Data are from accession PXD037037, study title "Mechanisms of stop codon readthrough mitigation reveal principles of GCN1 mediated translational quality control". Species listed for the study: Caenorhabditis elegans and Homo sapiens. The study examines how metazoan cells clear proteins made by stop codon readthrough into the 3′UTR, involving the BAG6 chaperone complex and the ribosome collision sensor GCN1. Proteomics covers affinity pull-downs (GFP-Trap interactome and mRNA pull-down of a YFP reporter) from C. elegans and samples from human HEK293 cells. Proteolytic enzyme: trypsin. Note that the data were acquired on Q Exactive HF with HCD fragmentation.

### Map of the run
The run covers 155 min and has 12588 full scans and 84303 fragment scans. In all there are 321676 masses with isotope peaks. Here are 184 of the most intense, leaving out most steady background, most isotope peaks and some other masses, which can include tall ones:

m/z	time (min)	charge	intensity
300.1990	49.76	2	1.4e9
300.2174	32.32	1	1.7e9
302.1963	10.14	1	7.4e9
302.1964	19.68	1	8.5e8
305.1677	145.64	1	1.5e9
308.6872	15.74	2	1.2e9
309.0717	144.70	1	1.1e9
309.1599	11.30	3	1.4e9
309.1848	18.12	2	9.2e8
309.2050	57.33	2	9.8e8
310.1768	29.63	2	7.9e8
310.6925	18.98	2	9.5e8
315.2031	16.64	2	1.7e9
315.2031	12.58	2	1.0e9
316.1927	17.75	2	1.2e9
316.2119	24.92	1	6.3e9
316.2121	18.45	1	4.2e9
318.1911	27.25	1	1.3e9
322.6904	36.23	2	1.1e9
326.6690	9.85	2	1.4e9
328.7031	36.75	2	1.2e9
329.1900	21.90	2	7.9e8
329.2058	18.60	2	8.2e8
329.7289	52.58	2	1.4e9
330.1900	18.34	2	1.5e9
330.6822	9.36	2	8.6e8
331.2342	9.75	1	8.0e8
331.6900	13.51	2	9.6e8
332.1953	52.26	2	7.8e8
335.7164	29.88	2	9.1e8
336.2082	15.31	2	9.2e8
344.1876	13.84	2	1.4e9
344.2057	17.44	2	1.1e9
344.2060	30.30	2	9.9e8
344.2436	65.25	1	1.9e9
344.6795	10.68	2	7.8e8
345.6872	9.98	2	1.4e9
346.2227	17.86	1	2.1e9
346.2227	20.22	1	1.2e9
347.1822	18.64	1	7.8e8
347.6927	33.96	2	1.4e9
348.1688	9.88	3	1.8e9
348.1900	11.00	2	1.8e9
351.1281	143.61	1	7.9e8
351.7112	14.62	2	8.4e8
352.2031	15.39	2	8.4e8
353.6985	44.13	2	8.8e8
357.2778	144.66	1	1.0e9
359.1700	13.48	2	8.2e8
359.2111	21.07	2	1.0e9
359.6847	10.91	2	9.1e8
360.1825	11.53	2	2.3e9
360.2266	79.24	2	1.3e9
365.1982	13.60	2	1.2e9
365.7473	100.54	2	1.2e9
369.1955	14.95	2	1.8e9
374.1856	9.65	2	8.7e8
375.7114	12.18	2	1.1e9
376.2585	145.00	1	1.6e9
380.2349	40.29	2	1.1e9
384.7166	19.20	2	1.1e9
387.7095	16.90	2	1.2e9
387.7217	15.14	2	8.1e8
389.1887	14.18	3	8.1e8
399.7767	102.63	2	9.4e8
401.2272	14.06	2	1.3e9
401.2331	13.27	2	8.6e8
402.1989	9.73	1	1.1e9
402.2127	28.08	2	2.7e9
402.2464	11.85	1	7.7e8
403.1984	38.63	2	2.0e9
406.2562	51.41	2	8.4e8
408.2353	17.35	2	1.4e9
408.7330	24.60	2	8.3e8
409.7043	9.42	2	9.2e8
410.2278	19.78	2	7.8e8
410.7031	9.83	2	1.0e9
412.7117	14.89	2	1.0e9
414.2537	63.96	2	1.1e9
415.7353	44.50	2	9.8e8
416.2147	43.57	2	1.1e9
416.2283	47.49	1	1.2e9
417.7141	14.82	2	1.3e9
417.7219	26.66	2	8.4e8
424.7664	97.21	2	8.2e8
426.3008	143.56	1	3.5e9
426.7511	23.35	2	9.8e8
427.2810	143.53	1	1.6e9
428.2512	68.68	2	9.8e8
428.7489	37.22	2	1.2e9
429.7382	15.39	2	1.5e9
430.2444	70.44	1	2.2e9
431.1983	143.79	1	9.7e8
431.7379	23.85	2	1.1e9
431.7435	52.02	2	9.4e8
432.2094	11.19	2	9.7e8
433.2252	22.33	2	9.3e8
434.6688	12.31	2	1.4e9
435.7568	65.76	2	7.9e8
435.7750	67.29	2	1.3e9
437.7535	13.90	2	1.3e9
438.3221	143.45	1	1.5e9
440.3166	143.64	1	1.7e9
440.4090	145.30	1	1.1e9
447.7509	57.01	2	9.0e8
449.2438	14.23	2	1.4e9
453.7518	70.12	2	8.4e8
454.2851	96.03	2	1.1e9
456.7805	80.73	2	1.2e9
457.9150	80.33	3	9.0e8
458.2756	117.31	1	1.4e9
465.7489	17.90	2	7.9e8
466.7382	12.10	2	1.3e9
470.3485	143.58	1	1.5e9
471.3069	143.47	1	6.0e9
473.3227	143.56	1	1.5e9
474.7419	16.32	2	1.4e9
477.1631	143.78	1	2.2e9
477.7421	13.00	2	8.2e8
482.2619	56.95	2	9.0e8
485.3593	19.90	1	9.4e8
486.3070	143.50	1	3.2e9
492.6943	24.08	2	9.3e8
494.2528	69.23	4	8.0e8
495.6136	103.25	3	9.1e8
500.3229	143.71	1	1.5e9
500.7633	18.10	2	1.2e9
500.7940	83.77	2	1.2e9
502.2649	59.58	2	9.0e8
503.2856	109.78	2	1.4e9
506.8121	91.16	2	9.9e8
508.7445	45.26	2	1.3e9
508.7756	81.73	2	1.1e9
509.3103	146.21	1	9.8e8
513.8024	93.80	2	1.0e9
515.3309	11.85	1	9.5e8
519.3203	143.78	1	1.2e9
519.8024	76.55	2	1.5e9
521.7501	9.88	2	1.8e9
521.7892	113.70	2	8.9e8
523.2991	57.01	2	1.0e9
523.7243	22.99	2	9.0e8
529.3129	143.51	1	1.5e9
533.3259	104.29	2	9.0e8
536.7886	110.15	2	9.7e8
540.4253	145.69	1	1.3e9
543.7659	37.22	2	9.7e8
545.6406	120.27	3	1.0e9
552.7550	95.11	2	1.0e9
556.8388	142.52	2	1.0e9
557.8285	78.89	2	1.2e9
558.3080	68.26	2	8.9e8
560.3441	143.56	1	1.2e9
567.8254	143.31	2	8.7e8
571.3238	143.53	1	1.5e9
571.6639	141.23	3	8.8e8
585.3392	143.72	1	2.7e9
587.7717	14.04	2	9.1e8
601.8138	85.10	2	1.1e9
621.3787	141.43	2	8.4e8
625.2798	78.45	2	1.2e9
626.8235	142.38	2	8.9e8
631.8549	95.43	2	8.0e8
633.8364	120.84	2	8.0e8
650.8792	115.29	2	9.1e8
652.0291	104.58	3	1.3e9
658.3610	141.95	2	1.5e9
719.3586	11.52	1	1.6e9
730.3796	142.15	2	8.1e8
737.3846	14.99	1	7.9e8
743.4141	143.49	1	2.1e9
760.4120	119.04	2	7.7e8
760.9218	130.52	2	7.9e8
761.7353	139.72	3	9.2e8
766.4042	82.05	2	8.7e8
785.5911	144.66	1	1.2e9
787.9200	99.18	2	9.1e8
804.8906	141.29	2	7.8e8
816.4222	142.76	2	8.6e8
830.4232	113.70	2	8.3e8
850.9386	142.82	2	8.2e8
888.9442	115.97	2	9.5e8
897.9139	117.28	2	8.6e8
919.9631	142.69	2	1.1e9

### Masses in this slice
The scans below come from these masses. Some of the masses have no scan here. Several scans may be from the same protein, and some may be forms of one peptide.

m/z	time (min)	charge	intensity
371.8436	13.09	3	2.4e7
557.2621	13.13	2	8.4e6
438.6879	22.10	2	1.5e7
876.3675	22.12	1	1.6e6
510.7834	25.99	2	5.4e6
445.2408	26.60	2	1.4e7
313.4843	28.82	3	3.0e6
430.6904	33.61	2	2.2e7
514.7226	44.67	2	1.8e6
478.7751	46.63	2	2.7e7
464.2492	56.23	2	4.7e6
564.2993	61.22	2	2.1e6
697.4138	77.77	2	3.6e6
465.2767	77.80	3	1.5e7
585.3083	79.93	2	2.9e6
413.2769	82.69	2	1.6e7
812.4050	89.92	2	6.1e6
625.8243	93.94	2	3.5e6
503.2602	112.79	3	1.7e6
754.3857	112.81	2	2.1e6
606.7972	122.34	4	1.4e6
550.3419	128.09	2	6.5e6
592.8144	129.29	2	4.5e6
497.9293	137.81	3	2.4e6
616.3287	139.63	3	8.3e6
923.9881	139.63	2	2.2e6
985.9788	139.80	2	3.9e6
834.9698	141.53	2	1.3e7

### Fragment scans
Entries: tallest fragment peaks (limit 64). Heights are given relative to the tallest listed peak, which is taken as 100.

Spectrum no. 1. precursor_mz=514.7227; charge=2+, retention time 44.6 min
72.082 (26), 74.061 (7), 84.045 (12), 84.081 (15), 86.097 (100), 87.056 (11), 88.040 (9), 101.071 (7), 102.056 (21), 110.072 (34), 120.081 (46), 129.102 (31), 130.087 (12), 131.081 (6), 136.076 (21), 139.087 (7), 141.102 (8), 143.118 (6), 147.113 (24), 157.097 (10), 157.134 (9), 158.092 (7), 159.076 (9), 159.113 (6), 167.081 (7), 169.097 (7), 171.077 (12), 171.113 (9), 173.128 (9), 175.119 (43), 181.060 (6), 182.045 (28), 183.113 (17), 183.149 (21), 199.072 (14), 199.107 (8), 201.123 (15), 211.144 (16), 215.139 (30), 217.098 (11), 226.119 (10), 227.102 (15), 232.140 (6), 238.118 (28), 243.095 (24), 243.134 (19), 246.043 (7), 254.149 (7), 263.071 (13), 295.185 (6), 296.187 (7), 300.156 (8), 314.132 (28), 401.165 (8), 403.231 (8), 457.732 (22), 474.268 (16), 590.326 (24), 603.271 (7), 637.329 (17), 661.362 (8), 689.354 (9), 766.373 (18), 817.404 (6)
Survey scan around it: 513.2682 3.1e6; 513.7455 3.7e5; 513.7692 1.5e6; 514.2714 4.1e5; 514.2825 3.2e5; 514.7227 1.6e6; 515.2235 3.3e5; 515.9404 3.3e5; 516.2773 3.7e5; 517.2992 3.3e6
Best match: DM(+15.99)EYALDR
Confidence: 0.99
Peak assignments:
84.045	immonium E-H2O
86.097	immonium L/I
88.040	a1
102.056	immonium E
136.076	immonium Y
158.092	y1-NH3
175.119	y1
199.072	b2-CH4SO
263.071	b2
300.156	internal ALD
403.231	y3
474.268	y4
637.329	y5
766.373	y6

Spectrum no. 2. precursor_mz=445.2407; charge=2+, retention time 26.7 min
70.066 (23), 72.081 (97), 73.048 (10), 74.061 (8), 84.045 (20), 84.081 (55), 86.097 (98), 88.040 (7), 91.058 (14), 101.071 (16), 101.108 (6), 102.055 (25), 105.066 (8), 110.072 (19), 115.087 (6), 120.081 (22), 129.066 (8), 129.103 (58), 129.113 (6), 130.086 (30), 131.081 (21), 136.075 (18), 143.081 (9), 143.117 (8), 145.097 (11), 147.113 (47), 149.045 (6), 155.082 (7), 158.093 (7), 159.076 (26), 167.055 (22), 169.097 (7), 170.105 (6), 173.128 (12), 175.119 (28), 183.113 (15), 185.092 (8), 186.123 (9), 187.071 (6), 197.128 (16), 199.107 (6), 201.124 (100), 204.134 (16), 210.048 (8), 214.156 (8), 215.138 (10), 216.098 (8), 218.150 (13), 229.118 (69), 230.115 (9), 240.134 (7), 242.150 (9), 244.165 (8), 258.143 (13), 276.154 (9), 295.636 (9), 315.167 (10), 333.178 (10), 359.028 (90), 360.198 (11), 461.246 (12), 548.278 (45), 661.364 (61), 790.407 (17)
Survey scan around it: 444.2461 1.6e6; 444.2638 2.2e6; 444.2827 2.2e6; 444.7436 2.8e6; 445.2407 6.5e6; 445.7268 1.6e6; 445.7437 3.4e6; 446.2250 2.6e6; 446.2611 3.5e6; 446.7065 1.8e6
Best match: VELSTGQR
Confidence: 0.99
Peak assignments:
72.081	immonium V
74.061	immonium T
84.045	immonium E-H2O
86.097	immonium L/I
101.071	immonium Q
102.055	immonium E
129.113	immonium R
158.093	y1-NH3
175.119	y1
201.124	a2
229.118	b2
360.198	y3
461.246	y4
548.278	y5
661.364	y6
790.407	y7

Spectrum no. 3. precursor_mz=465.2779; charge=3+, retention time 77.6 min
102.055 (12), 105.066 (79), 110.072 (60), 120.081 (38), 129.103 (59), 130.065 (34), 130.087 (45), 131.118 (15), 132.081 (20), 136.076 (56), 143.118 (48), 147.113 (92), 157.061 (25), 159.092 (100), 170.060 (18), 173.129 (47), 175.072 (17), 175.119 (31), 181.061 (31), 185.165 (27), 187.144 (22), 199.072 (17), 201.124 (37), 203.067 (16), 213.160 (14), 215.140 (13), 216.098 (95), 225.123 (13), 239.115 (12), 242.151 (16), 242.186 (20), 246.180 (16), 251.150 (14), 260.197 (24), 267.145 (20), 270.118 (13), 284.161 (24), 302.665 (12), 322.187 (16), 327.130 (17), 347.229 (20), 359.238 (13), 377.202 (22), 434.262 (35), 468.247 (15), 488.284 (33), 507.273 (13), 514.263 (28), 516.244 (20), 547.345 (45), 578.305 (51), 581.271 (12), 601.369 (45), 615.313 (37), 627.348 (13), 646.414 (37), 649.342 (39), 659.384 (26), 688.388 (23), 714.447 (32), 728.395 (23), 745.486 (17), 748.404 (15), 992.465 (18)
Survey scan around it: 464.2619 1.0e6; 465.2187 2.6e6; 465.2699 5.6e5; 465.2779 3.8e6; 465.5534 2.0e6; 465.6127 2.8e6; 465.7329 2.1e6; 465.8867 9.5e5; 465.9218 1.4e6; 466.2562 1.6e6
Best match: LAHANAAVVLSTVK
Confidence: 0.99
Peak assignments:
110.072	immonium H
129.103	y1-H2O
130.087	y1-NH3
147.113	y1
242.151	internal AAV
246.180	y2
322.187	b3
347.229	y3
434.262	y4
507.273	b5
547.345	y5
578.305	b6
646.414	y6
649.342	b7
745.486	y7
748.404	b8
Apparently also in the isolation window: SQWSDYLHTEK [z=3] - b2 216.098, y3 377.202, y4 514.263, y5 627.348, y8 992.465

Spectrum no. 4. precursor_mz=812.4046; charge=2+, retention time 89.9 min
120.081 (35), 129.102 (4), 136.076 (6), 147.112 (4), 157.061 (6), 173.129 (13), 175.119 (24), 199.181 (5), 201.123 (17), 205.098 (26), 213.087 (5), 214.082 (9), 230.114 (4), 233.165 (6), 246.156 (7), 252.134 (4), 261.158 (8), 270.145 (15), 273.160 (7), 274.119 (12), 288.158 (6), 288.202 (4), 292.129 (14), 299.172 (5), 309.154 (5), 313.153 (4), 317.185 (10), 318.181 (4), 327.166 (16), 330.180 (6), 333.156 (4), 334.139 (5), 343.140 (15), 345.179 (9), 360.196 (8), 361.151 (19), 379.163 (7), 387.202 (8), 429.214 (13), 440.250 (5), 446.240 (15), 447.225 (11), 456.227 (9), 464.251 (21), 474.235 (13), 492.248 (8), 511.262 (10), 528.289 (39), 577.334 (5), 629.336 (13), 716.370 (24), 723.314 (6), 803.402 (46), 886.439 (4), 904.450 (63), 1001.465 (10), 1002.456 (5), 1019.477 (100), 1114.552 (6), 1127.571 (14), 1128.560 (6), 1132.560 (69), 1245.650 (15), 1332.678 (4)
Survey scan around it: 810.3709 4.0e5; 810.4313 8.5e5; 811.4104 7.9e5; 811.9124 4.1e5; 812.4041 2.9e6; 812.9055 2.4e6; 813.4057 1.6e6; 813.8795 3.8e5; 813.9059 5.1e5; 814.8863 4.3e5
Best match: FGSSLLDTSSTPNAAR
Confidence: 0.99
Peak assignments:
120.081	immonium F
173.129	internal SL-CO
175.119	y1
201.123	internal SL
205.098	b2
246.156	y2
270.145	internal SSL-H2O
274.119	b3-H2O
288.158	internal SSL
292.129	b3
313.153	internal TPN
345.179	internal GSSL
361.151	b4-H2O
379.163	b4
464.251	a5
474.235	b5-H2O
492.248	b5
511.262	y5-NH3
528.289	y5
629.336	y6
716.370	y7
803.402	y8
886.439	y9-H2O
904.450	y9
1001.465	y10-H2O
1002.456	y10-NH3
1019.477	y10
1114.552	y11-H2O
1132.560	y11
1245.650	y12
1332.678	y13

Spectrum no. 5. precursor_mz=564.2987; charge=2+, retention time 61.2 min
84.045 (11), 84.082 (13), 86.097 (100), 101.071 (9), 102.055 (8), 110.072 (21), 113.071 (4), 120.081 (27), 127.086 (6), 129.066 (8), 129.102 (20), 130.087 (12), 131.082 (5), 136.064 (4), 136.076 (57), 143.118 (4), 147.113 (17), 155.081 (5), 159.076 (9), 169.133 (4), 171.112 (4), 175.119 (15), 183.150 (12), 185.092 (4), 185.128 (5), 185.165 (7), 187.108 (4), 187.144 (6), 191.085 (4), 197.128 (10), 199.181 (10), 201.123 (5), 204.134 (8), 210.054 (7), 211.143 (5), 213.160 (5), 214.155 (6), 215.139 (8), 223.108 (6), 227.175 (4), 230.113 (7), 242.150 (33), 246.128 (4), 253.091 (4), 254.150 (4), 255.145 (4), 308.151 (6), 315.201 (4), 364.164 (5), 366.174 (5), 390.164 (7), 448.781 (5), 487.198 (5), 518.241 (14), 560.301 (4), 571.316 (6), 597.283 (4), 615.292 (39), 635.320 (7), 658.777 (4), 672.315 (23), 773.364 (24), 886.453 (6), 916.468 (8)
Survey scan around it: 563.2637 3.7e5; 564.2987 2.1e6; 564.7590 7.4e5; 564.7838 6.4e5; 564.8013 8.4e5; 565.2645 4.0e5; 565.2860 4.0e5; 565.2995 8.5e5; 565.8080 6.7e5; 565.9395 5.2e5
Best match: GALLTGPPGC(+57.02)GK
Confidence: 0.99
Peak assignments:
84.082	immonium K-NH3
86.097	immonium L/I
101.071	a2
127.086	internal GP-CO
129.066	b2
129.102	y1-H2O
130.087	y1-NH3
131.082	internal TG-CO
147.113	y1
155.081	internal GP
159.076	internal TG
185.128	internal AL
187.108	y2-NH3
187.144	internal LT-CO
197.128	internal LT-H2O
199.181	internal LL-CO
204.134	y2
214.155	a3
215.139	internal LT
227.175	internal LL
242.150	b3
308.151	y6++
364.164	y3
518.241	y5
615.292	y6
672.315	y7
773.364	y8
886.453	y9

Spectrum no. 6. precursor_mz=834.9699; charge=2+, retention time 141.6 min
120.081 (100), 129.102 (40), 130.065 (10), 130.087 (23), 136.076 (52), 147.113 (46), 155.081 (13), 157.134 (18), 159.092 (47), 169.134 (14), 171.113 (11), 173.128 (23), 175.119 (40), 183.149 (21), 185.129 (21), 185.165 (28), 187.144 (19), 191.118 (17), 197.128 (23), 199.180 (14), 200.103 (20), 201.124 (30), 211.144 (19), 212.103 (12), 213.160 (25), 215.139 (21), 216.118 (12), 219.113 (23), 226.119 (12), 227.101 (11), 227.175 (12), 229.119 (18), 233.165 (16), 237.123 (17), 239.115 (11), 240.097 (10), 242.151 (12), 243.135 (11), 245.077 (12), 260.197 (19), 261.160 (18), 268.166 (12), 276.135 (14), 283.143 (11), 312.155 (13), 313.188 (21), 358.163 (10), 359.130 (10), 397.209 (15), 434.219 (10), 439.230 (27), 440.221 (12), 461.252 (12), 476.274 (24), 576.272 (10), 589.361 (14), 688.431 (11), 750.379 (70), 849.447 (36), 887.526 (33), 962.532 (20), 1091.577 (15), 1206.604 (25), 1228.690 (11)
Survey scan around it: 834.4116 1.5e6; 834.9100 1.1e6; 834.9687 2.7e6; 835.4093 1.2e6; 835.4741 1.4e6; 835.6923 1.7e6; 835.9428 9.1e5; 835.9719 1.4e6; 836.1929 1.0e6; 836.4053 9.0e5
Best match: LAQQNNIAQVLSELK
Confidence: 0.99
Peak assignments:
129.102	y1-H2O
130.087	y1-NH3
147.113	y1
157.134	a2
185.129	b2
260.197	y2
313.188	b3
476.274	y4
589.361	y5
688.431	y6
887.526	y8
1228.690	y11

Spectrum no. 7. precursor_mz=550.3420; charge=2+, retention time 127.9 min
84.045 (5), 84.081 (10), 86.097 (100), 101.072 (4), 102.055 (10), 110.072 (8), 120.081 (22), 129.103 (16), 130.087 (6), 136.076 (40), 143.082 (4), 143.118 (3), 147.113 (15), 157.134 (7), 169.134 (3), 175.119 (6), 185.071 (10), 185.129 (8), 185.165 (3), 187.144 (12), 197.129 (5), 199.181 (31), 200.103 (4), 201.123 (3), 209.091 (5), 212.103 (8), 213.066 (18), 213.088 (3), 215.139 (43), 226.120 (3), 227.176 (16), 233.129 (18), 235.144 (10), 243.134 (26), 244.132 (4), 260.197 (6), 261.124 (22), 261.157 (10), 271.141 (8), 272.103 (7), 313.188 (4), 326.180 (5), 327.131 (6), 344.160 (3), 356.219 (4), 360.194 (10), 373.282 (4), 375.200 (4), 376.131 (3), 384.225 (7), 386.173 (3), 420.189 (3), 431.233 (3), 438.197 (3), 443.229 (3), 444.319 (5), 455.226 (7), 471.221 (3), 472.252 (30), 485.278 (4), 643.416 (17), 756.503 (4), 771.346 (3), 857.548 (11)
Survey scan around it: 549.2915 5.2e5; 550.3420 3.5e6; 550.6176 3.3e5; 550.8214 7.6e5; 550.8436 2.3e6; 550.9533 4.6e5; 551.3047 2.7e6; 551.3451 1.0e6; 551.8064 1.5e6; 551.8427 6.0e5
Best match: LETIAQALLK
Confidence: 0.99
Peak assignments:
84.045	immonium E-H2O
84.081	immonium K-NH3
86.097	immonium L/I
101.072	immonium Q
102.055	immonium E
129.103	y1-H2O
130.087	y1-NH3
147.113	y1
215.139	a2
243.134	b2
260.197	y2
271.141	internal AQA
313.188	internal IAQ
373.282	y3
384.225	internal IAQA
444.319	y4
643.416	y6
756.503	y7
857.548	y8

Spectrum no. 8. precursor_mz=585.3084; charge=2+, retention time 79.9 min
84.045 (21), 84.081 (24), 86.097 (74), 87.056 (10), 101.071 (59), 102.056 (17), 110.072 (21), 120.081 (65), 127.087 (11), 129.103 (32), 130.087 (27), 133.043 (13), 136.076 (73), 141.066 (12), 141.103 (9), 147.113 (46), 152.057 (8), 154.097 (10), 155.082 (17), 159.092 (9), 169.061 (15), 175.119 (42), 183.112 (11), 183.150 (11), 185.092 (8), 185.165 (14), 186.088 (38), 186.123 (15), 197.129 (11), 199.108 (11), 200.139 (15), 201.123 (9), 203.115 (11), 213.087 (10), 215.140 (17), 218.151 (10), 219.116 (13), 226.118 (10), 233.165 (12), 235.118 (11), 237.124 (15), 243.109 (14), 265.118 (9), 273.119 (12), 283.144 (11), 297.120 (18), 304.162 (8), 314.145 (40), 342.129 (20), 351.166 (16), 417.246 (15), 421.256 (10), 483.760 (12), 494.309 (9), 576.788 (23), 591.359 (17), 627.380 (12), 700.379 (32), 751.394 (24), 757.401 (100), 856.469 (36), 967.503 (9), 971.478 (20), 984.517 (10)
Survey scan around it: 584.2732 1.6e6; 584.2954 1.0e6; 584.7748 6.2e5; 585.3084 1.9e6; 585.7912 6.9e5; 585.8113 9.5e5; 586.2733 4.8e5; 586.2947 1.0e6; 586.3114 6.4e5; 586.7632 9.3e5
Best match: ANQVGPWLER
Confidence: 0.99
Peak assignments:
84.045	immonium E-H2O
86.097	immonium L/I
87.056	immonium N
101.071	immonium Q
102.056	immonium E
159.092	immonium W
169.061	b2-NH3
175.119	y1
186.088	b2
297.120	b3-NH3
304.162	y2
314.145	b3
417.246	y3
483.760	y8-H2O++
700.379	y5
757.401	y6
856.469	y7
967.503	y8-NH3

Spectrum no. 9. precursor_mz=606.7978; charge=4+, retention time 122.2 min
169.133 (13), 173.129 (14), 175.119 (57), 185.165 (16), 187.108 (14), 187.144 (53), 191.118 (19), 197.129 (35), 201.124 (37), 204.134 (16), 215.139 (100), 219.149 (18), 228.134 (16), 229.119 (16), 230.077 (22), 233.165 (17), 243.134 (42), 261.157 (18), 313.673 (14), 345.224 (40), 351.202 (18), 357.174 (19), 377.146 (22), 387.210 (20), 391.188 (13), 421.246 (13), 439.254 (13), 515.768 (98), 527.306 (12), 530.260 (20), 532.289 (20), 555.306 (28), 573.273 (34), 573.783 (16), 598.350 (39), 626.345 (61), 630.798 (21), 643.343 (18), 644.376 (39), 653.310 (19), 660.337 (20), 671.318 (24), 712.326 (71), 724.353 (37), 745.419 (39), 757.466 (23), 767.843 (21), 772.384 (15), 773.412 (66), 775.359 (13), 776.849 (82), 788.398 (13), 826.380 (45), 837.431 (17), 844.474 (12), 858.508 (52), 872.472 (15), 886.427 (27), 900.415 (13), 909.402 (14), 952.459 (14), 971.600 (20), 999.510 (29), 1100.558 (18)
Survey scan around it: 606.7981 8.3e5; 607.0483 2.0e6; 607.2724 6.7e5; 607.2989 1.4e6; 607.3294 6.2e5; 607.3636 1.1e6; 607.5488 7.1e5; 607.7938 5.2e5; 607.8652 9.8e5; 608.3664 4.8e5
Best match: RPPGFAFVEYDDVRDAEDAVR
Confidence: 0.99
Peak assignments:
175.119	y1
201.124	internal VE-CO
229.119	internal VE
313.673	b6++
345.224	y3
387.210	b7++
515.768	y9++
527.306	a5
555.306	b5
573.273	y10++
573.783	b10-H2O++
598.350	a6
626.345	b6
630.798	y11++
660.337	y6
712.326	y12++
745.419	a7
767.843	y13-H2O++
773.412	b7
775.359	y7
776.849	y13++
826.380	y14++
872.472	b8

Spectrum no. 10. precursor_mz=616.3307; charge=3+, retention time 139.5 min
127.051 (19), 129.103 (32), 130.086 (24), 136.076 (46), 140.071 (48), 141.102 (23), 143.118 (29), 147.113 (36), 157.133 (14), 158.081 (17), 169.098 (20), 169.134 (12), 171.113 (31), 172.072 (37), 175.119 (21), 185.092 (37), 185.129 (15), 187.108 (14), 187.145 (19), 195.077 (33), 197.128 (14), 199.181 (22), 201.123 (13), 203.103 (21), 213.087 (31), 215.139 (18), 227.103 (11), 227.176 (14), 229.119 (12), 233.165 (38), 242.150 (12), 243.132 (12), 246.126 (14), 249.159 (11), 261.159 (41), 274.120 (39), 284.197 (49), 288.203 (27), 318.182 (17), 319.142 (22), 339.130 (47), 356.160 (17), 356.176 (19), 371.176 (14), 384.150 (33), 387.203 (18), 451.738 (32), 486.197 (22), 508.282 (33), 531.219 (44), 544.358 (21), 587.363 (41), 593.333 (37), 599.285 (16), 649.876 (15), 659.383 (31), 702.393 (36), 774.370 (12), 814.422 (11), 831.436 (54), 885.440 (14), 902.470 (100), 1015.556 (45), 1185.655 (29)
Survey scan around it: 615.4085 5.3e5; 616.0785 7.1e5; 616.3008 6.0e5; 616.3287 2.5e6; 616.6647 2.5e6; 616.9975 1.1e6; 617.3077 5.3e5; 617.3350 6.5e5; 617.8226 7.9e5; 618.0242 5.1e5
Best match: APC(+57.02)IIYIDEIDAIGRK
Confidence: 0.90
Peak assignments:
129.103	y1-H2O
130.086	y1-NH3
136.076	immonium Y
141.102	a2
147.113	y1
169.098	b2
544.358	y5
659.383	y6
831.436	b7

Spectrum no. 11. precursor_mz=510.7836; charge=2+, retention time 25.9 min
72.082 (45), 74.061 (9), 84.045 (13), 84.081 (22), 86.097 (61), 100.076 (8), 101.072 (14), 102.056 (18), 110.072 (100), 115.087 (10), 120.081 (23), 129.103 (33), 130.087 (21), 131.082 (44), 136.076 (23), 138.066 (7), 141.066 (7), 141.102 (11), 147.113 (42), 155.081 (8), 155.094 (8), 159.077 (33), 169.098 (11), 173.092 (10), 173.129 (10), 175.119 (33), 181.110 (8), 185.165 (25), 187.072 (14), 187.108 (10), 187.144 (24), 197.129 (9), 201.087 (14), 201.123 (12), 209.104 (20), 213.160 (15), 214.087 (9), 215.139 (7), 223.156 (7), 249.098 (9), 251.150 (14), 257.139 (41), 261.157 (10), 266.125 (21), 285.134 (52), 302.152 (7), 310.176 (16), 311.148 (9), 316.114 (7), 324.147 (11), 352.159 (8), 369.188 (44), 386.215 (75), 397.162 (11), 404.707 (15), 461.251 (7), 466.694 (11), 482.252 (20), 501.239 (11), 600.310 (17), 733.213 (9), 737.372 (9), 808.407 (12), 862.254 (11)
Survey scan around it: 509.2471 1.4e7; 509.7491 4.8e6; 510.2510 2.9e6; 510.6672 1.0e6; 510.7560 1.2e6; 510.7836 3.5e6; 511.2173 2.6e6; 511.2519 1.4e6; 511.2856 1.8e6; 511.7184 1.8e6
Best match: VLAHVDPNR
Confidence: 0.99
Peak assignments:
72.082	immonium V
86.097	immonium L/I
110.072	immonium H
175.119	y1
185.165	a2
213.160	b2
352.159	internal HVD
369.188	y6++
386.215	y3
404.707	y7++
461.251	y8++
501.239	y4
600.310	y5
737.372	y6
808.407	y7

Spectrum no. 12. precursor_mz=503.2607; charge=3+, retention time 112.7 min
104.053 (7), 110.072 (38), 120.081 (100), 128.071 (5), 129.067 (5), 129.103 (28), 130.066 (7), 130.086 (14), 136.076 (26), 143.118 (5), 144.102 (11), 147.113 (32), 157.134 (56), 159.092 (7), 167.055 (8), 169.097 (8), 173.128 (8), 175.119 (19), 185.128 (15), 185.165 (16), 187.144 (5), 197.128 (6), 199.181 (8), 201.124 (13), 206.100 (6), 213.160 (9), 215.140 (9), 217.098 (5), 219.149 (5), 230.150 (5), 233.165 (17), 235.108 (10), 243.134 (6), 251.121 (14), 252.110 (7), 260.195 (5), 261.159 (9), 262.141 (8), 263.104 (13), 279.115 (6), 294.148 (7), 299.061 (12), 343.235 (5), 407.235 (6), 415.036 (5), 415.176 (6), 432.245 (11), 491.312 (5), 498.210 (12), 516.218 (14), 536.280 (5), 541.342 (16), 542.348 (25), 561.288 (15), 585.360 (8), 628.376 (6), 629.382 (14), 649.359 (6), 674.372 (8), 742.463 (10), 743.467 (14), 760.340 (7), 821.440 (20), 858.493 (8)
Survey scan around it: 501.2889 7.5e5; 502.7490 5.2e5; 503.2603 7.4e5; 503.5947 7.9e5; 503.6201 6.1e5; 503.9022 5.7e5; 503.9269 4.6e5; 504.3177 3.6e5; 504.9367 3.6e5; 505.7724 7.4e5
Best match: HNYTPFVIELM(+15.99)K
Confidence: 0.99
Peak assignments:
104.053	immonium M
110.072	immonium H
120.081	immonium F
129.103	y1-H2O
130.086	y1-NH3
136.076	immonium Y
147.113	y1
230.150	y2-CH4SO
252.110	b2
294.148	y2
343.235	y3-CH4SO
407.235	y3
415.176	b3
498.210	b4-H2O
516.218	b4
536.280	y4
585.360	y5-CH4SO
649.359	y5
760.340	b6

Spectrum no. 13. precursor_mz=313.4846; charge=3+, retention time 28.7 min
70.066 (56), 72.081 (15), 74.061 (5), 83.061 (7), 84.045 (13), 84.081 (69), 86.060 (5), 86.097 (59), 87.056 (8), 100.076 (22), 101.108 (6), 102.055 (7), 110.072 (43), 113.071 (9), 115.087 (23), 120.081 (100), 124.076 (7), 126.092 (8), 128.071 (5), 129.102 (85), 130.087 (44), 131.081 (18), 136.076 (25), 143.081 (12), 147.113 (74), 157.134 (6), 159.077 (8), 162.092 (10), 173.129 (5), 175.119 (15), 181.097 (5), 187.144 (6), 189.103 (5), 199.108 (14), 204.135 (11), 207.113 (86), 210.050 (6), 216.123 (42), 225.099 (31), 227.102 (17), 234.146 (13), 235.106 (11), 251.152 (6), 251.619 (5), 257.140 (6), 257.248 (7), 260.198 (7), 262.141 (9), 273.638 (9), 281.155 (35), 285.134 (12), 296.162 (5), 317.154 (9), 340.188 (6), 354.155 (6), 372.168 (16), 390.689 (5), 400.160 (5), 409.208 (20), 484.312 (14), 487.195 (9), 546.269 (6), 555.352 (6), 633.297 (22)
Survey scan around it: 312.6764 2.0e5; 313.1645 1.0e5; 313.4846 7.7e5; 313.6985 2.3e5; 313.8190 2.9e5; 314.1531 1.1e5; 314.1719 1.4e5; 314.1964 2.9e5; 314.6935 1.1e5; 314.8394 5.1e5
Best match: ASFSHFDK
Confidence: 0.99
Peak assignments:
74.061	y1++
84.081	immonium K-NH3
101.108	immonium K
110.072	immonium H
120.081	immonium F
129.102	y1-H2O
130.087	y1-NH3
131.081	a2
147.113	y1
159.077	b2
262.141	y2
273.638	y4++
317.154	y5++
354.155	internal FSH-H2O
372.168	internal FSH
390.689	y6++
400.160	internal HFD
409.208	y3
487.195	internal SHFD
546.269	y4
633.297	y5

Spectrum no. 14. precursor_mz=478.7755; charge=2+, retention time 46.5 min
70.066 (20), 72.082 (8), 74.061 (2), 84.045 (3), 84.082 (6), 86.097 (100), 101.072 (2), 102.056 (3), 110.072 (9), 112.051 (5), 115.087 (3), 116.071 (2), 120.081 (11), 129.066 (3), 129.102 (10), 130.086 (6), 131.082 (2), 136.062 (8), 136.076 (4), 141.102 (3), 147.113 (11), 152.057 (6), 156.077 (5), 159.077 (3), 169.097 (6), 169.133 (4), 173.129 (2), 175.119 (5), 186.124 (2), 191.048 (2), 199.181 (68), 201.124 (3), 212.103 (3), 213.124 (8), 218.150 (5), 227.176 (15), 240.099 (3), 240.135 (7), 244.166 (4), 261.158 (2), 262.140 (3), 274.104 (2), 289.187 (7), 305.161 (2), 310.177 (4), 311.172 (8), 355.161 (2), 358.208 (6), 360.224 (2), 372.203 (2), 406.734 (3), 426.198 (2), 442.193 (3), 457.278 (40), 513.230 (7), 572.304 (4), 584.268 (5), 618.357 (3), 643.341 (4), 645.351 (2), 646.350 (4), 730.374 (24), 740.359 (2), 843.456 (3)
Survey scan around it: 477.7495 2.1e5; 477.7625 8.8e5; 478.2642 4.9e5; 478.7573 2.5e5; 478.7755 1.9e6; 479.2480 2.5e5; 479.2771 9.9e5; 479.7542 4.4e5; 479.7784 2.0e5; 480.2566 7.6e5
Best match: LLSADPAAAK
Confidence: 0.99
Peak assignments:
70.066	immonium P
84.082	immonium K-NH3
86.097	immonium L/I
129.102	y1-H2O
130.086	y1-NH3
131.082	internal SA-CO
141.102	internal PA-CO
147.113	y1
159.077	internal SA
169.097	internal PA
199.181	a2
201.124	y2-NH3
218.150	y2
227.176	b2
240.135	internal PAA
274.104	internal SAD
289.187	y3
311.172	internal PAAA
355.161	internal ADPA
360.224	y4
457.278	y5
572.304	y6
643.341	y7
730.374	y8
843.456	y9

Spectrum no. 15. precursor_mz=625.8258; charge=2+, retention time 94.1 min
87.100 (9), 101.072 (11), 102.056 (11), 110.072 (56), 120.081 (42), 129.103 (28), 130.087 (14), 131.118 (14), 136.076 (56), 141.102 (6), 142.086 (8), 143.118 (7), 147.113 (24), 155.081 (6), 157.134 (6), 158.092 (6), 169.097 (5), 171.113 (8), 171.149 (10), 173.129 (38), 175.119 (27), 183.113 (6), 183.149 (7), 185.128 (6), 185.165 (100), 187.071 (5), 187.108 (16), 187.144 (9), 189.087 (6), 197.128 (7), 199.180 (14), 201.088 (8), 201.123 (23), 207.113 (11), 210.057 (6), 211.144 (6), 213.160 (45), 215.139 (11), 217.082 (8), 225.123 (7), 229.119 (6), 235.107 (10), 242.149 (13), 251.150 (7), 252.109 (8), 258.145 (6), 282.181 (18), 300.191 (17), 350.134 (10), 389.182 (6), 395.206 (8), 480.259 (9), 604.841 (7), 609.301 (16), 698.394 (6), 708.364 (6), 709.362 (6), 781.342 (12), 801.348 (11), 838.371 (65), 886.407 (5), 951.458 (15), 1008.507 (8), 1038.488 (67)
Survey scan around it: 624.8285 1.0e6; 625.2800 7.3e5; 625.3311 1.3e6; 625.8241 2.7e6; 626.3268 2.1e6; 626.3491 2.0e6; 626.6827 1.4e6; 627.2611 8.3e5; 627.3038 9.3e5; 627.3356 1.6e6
Best match: LVSLGGDEFGTR
Confidence: 0.99
Peak assignments:
102.056	immonium E
120.081	immonium F
143.118	internal LG-CO
158.092	y1-NH3
169.097	internal VS-H2O
171.113	internal LG
173.129	internal SL-CO
175.119	y1
183.113	internal SL-H2O
185.165	a2
187.108	internal VS
201.123	internal SL
213.160	b2
258.145	internal SLG
282.181	b3-H2O
300.191	b3
480.259	y4
609.301	y5
781.342	y7
838.371	y8
951.458	y9
1038.488	y10

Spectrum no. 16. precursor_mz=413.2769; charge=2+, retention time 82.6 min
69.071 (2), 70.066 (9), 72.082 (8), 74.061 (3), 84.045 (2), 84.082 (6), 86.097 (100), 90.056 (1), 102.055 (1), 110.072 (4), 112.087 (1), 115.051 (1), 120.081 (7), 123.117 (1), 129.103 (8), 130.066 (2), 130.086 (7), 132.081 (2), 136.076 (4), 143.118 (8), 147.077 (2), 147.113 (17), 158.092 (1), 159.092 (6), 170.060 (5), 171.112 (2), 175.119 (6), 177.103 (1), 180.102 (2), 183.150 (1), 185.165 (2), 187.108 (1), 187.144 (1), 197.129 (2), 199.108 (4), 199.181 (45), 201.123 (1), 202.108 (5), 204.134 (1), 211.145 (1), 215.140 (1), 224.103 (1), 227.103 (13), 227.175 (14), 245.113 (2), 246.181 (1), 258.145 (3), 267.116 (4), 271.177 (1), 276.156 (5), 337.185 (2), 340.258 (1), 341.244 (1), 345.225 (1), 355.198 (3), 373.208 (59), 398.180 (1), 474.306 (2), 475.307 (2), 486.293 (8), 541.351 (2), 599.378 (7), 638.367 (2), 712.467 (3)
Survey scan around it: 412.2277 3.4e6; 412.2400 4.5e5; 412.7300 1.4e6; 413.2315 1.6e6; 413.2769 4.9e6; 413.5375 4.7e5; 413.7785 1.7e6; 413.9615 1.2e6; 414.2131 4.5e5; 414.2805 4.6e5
Best match: IIILPEK
Confidence: 0.90
Peak assignments:
70.066	immonium P
84.045	immonium E-H2O
84.082	immonium K-NH3
86.097	immonium L/I
102.055	immonium E
129.103	y1-H2O
130.086	y1-NH3
147.113	y1
183.150	internal LP-CO
199.108	internal PE-CO
199.181	a2
211.145	internal LP
227.103	internal PE
227.175	b2
258.145	y2-H2O
276.156	y2
340.258	b3
355.198	y3-H2O
373.208	y3
486.293	y4
599.378	y5
712.467	y6

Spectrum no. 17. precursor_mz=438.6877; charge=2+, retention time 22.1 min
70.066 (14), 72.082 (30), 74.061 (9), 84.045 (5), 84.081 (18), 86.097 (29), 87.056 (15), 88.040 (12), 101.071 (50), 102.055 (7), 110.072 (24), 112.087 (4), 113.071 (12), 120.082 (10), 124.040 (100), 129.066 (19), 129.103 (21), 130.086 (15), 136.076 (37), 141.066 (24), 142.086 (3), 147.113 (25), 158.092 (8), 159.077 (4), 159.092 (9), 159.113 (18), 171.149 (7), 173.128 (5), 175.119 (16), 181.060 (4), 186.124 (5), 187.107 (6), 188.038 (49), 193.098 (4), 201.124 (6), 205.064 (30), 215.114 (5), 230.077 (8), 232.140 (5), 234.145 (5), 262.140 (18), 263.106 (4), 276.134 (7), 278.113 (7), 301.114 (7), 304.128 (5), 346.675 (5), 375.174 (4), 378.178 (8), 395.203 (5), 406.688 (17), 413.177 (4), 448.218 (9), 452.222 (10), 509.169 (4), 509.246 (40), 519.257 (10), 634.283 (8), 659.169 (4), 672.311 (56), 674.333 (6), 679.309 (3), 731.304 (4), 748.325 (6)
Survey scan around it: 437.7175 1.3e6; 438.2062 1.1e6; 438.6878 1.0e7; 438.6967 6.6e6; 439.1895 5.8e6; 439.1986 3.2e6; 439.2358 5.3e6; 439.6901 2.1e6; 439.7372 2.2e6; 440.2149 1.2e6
Best match: GM(+15.99)YGGYGR
Confidence: 0.99
Peak assignments:
112.087	immonium R-NH3
136.076	immonium Y
141.066	b2-CH4SO
158.092	y1-NH3
175.119	y1
205.064	b2
215.114	y2-NH3
232.140	y2
278.113	internal YGG
304.128	b3-CH4SO
378.178	y3-NH3
395.203	y3
406.688	precursor-CH4SO++
452.222	y4
509.246	y5
672.311	y6

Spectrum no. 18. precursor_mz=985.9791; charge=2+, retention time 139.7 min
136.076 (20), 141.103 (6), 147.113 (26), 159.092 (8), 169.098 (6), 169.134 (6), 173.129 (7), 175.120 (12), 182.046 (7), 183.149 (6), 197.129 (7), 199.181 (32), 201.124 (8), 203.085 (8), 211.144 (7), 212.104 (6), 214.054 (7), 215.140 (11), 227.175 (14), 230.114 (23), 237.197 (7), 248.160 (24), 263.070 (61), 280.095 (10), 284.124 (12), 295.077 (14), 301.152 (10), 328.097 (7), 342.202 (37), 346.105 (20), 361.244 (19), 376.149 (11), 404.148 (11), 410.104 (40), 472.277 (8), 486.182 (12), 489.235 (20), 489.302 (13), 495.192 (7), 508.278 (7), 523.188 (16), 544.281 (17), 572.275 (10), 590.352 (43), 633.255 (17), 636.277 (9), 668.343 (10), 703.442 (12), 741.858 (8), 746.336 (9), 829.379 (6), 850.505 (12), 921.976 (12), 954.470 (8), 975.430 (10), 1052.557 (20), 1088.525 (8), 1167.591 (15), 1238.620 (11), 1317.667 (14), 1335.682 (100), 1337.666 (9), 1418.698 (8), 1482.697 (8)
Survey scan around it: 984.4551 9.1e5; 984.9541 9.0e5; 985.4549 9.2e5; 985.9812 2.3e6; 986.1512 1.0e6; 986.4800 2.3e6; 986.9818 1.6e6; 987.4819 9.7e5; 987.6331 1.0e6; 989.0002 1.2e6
Best match: LIDM(+15.99)M(+15.99)PADSDFITQLTK
Confidence: 0.99
Peak assignments:
141.103	internal PA-CO
147.113	y1
169.098	internal PA
197.129	internal IT-H2O
199.181	a2
212.104	internal TQ-H2O
215.140	internal IT
227.175	b2
230.114	internal TQ
248.160	y2
263.070	internal DM(+15.99)
284.124	internal PAD
295.077	internal M(+15.99)M(+15.99)
342.202	b3
361.244	y3
410.104	internal DM(+15.99)M(+15.99)
472.277	y4-NH3
486.182	internal PADSD
489.235	b4
489.302	y4
523.188	internal IDM(+15.99)M(+15.99)
572.275	b5-CH4SO
590.352	y5
633.255	internal PADSDF
636.277	b5
668.343	y12++
703.442	y6
741.858	y13++
850.505	y7
1052.557	y9
1167.591	y10
1238.620	y11
1317.667	y12-H2O
1335.682	y12
1482.697	y13

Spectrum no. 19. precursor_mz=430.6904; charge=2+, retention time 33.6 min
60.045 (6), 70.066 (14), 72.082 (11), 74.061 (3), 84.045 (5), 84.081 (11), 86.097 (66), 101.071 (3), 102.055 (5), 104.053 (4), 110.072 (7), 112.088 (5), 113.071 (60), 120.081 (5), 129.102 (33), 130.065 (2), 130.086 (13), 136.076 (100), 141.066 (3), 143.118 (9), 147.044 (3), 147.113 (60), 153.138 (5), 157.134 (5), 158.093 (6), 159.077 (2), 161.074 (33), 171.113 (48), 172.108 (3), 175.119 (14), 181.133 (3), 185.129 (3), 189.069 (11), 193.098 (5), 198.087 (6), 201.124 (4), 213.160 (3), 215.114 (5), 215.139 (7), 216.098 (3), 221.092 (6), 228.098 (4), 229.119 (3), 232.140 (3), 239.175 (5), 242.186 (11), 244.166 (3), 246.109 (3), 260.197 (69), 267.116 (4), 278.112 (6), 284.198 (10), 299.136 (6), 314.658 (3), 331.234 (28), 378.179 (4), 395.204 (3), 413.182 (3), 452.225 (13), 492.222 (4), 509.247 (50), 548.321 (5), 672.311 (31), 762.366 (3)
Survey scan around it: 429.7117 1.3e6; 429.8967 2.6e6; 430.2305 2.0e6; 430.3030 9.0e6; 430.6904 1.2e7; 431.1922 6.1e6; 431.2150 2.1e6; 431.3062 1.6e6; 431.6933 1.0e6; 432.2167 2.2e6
Against scan 17, this peptide measures about 15.99 Da lighter. The peaks in common include that scan's y1, y2, y3, y4, y5 and y6. Moved by the same mass: scan 17's b2 to 189.069.
Best match: GMYGGYGR
Confidence: 0.99
Peak assignments:
104.053	immonium M
112.088	immonium R-NH3
136.076	immonium Y
158.093	y1-NH3
161.074	a2
175.119	y1
189.069	b2
215.114	y2-NH3
232.140	y2
278.112	internal YGG
378.179	y3-NH3
395.204	y3
452.225	y4
492.222	y5-NH3
509.247	y5
672.311	y6

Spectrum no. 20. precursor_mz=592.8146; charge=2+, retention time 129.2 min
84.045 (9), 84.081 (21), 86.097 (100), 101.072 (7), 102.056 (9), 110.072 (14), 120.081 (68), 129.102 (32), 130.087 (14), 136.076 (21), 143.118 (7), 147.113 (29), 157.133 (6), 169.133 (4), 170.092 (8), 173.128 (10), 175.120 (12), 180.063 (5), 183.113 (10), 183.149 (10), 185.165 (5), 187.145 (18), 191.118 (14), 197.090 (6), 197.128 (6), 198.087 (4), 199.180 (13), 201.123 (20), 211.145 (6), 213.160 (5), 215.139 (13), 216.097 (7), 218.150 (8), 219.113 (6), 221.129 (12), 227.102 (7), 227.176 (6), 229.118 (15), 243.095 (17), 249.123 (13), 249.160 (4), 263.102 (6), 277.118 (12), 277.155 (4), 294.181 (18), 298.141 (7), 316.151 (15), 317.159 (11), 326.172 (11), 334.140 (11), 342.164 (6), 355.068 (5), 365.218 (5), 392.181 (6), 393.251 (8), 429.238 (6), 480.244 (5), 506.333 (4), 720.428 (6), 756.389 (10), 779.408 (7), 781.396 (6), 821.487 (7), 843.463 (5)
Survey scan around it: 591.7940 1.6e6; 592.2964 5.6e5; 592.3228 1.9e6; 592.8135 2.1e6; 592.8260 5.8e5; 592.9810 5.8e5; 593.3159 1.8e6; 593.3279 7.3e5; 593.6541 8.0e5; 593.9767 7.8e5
Best match: LDSLYLDFAK
Confidence: 0.99
Peak assignments:
84.081	immonium K-NH3
86.097	immonium L/I
120.081	immonium F
129.102	y1-H2O
130.087	y1-NH3
136.076	immonium Y
147.113	y1
191.118	internal FA-CO
201.123	a2
218.150	y2
219.113	internal FA
229.118	b2
249.160	internal LY-CO
263.102	internal DF
277.155	internal LY
298.141	b3-H2O
316.151	b3
334.140	internal DFA
365.218	y3
392.181	internal YLD
429.238	b4
480.244	y4
756.389	y6

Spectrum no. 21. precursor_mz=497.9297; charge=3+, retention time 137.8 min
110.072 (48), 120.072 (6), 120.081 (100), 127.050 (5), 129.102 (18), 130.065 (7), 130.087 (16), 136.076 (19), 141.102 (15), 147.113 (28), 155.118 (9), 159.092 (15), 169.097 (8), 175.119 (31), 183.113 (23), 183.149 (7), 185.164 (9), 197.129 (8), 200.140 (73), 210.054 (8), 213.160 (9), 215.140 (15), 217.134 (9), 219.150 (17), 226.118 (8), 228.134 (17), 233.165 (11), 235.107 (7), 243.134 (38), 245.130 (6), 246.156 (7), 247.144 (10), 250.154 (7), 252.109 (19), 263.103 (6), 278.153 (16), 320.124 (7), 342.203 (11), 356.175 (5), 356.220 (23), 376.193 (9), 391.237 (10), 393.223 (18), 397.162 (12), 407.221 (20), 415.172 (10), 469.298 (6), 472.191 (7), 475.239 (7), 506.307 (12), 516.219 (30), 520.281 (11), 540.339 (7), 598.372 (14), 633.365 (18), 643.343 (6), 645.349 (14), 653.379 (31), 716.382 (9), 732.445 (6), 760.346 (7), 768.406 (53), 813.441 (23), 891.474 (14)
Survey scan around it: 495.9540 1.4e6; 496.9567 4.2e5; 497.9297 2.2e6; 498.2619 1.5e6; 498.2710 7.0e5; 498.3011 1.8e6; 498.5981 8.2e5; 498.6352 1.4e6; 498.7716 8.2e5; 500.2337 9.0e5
Against scan 12, this peptide measures about 15.99 Da lighter. Shared peaks include scan 12's b2, b3, b4, b6 and y1. Shifted by that mass: that scan's y2 to 278.153, y3 to 391.237, y4 to 520.281, y5 to 633.365.
Best match: HNYTPFVIELMK
Confidence: 0.99
Peak assignments:
110.072	immonium H
120.081	immonium F
129.102	y1-H2O
130.087	y1-NH3
136.076	immonium Y
147.113	y1
252.109	b2
278.153	y2
342.203	internal VIE
356.220	internal IEL
391.237	y3
397.162	b3-H2O
415.172	b3
516.219	b4
520.281	y4
633.365	y5
760.346	b6

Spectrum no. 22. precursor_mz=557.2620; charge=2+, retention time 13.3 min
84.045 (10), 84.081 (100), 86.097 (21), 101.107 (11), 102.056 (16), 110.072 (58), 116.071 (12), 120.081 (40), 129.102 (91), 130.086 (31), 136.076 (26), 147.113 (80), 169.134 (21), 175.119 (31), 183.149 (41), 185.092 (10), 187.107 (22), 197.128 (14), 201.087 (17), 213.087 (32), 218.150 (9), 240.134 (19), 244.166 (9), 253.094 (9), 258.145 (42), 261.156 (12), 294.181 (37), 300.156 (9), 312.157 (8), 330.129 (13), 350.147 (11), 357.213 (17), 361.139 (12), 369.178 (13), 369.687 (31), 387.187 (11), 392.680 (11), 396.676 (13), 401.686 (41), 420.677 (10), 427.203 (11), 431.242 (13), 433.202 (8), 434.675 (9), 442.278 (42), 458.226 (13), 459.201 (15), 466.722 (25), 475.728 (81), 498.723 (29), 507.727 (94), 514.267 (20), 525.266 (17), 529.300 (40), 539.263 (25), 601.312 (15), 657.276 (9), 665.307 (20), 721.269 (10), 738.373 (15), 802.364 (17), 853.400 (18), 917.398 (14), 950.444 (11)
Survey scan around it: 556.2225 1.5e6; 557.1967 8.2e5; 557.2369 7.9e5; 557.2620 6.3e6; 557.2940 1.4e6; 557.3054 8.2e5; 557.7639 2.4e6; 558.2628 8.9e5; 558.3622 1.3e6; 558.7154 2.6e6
Best match: VPDHSM(+15.99)HFK
Confidence: 0.99
Peak assignments:
84.081	immonium K-NH3
101.107	immonium K
110.072	immonium H
120.081	immonium F
129.102	y1-H2O
130.086	y1-NH3
147.113	y1
169.134	a2
197.128	b2
294.181	y2
312.157	b3
350.147	internal PDH
369.687	y6-CH4SO++
392.680	y6-H2O++
401.686	y6++
427.203	y7-CH4SO++
431.242	y3
459.201	y7++
475.728	y8-CH4SO++
498.723	y8-H2O++
507.727	y8++
525.266	precursor-CH4SO++
601.312	y5-CH4SO
665.307	y5
721.269	internal PDHSM(+15.99)H
738.373	y6-CH4SO
802.364	y6
853.400	y7-CH4SO
917.398	y7
950.444	y8-CH4SO

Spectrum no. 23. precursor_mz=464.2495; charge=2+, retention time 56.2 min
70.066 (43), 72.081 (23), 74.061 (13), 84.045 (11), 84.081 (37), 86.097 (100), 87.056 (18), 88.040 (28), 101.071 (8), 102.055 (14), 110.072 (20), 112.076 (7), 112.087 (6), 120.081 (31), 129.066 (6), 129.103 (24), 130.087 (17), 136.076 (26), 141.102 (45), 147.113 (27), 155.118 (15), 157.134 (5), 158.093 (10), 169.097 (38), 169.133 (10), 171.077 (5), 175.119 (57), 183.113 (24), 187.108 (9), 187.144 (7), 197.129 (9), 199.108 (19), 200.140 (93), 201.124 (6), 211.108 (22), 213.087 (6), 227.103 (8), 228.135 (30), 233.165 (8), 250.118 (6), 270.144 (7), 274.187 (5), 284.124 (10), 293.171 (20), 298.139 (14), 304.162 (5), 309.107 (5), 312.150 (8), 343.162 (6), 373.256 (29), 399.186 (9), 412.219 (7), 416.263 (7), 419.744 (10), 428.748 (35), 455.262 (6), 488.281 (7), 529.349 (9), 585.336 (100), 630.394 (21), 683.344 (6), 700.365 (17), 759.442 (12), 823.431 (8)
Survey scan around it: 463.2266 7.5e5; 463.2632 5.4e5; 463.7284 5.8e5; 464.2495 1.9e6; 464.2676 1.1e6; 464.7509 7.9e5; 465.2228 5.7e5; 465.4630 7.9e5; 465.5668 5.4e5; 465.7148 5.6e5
Best match: NLDPDVVR
Confidence: 0.99
Peak assignments:
70.066	immonium P
72.081	immonium V
86.097	immonium L/I
87.056	a1
88.040	immonium D
112.087	immonium R-NH3
158.093	y1-NH3
175.119	y1
200.140	a2
211.108	b2-NH3
213.087	internal DP
228.135	b2
274.187	y2
293.171	y5++
343.162	b3
373.256	y3
488.281	y4
585.336	y5
700.365	y6

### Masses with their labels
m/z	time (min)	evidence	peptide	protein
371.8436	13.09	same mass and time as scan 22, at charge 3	VPDHSM(+15.99)HFK	sdhd-1
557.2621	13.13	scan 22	VPDHSM(+15.99)HFK	sdhd-1
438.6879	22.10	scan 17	GM(+15.99)YGGYGR	nlp-28 (or a close relative)
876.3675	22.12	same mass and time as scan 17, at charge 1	GM(+15.99)YGGYGR	nlp-28 (or a close relative)
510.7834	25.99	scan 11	VLAHVDPNR	atn-1
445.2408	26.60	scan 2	VELSTGQR	rsp-6
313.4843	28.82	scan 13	ASFSHFDK	atn-1
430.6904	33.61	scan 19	GMYGGYGR	nlp-28 (or a close relative)
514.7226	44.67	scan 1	DM(+15.99)EYALDR	ppgn-1
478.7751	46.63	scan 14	LLSADPAAAK	apb-1
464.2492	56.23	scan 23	NLDPDVVR	ate-1
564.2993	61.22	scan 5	GALLTGPPGC(+57.02)GK	ppgn-1
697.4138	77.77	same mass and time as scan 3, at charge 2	LAHANAAVVLSTVK	apb-1
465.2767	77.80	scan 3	LAHANAAVVLSTVK	apb-1
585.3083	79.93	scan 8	ANQVGPWLER	atn-1
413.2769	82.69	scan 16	IIILPEK	ppgn-1 (or a close relative)
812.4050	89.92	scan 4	FGSSLLDTSSTPNAAR	apb-1
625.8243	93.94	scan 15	LVSLGGDEFGTR	ate-1
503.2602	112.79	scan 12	HNYTPFVIELM(+15.99)K	ubh-4
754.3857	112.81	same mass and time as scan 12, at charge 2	HNYTPFVIELM(+15.99)K	ubh-4
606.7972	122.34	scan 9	RPPGFAFVEYDDVRDAEDAVR	rsp-6
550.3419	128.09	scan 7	LETIAQALLK	ppgn-1
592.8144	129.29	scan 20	LDSLYLDFAK	atn-1
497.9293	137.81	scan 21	HNYTPFVIELMK	ubh-4
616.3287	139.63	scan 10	APC(+57.02)IIYIDEIDAIGRK	ppgn-1
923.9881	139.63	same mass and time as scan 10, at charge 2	APC(+57.02)IIYIDEIDAIGRK	ppgn-1
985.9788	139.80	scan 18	LIDM(+15.99)M(+15.99)PADSDFITQLTK	apb-1
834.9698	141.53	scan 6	LAQQNNIAQVLSELK	apb-1

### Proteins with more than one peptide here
- Scans 1, 5, 7, 10 and 16: 5 peptides of AAA+ ATPase domain-containing protein (ppgn-1, G5EDB6). These scans cover residues 156-162, 320-331, 377-392, 525-532 and 702-711 of its 747 residues. 1 of the peptides could also come from a close relative.
- Scans 2 and 9: 2 peptides of Probable splicing factor, arginine/serine-rich 6 (rsp-6, Q18409). These scans cover residues 37-57 and 71-78 of its 179 residues.
- Scans 3, 4, 6, 14 and 18: 5 peptides of AP complex subunit beta (apb-1, Q9N4F3). These scans cover residues 245-258, 263-279, 342-356, 526-535 and 597-612 of its 955 residues.
- Scans 8, 11, 13 and 20: 4 peptides of Alpha-actinin, sarcomeric (atn-1, Q23158). These scans cover residues 538-547, 671-680, 785-792 and 826-834 of its 920 residues.
- Scans 15 and 23: 2 peptides of Arginyl-tRNA--protein transferase 1 (ate-1, P90914). These scans cover residues 200-207 and 240-251 of its 485 residues.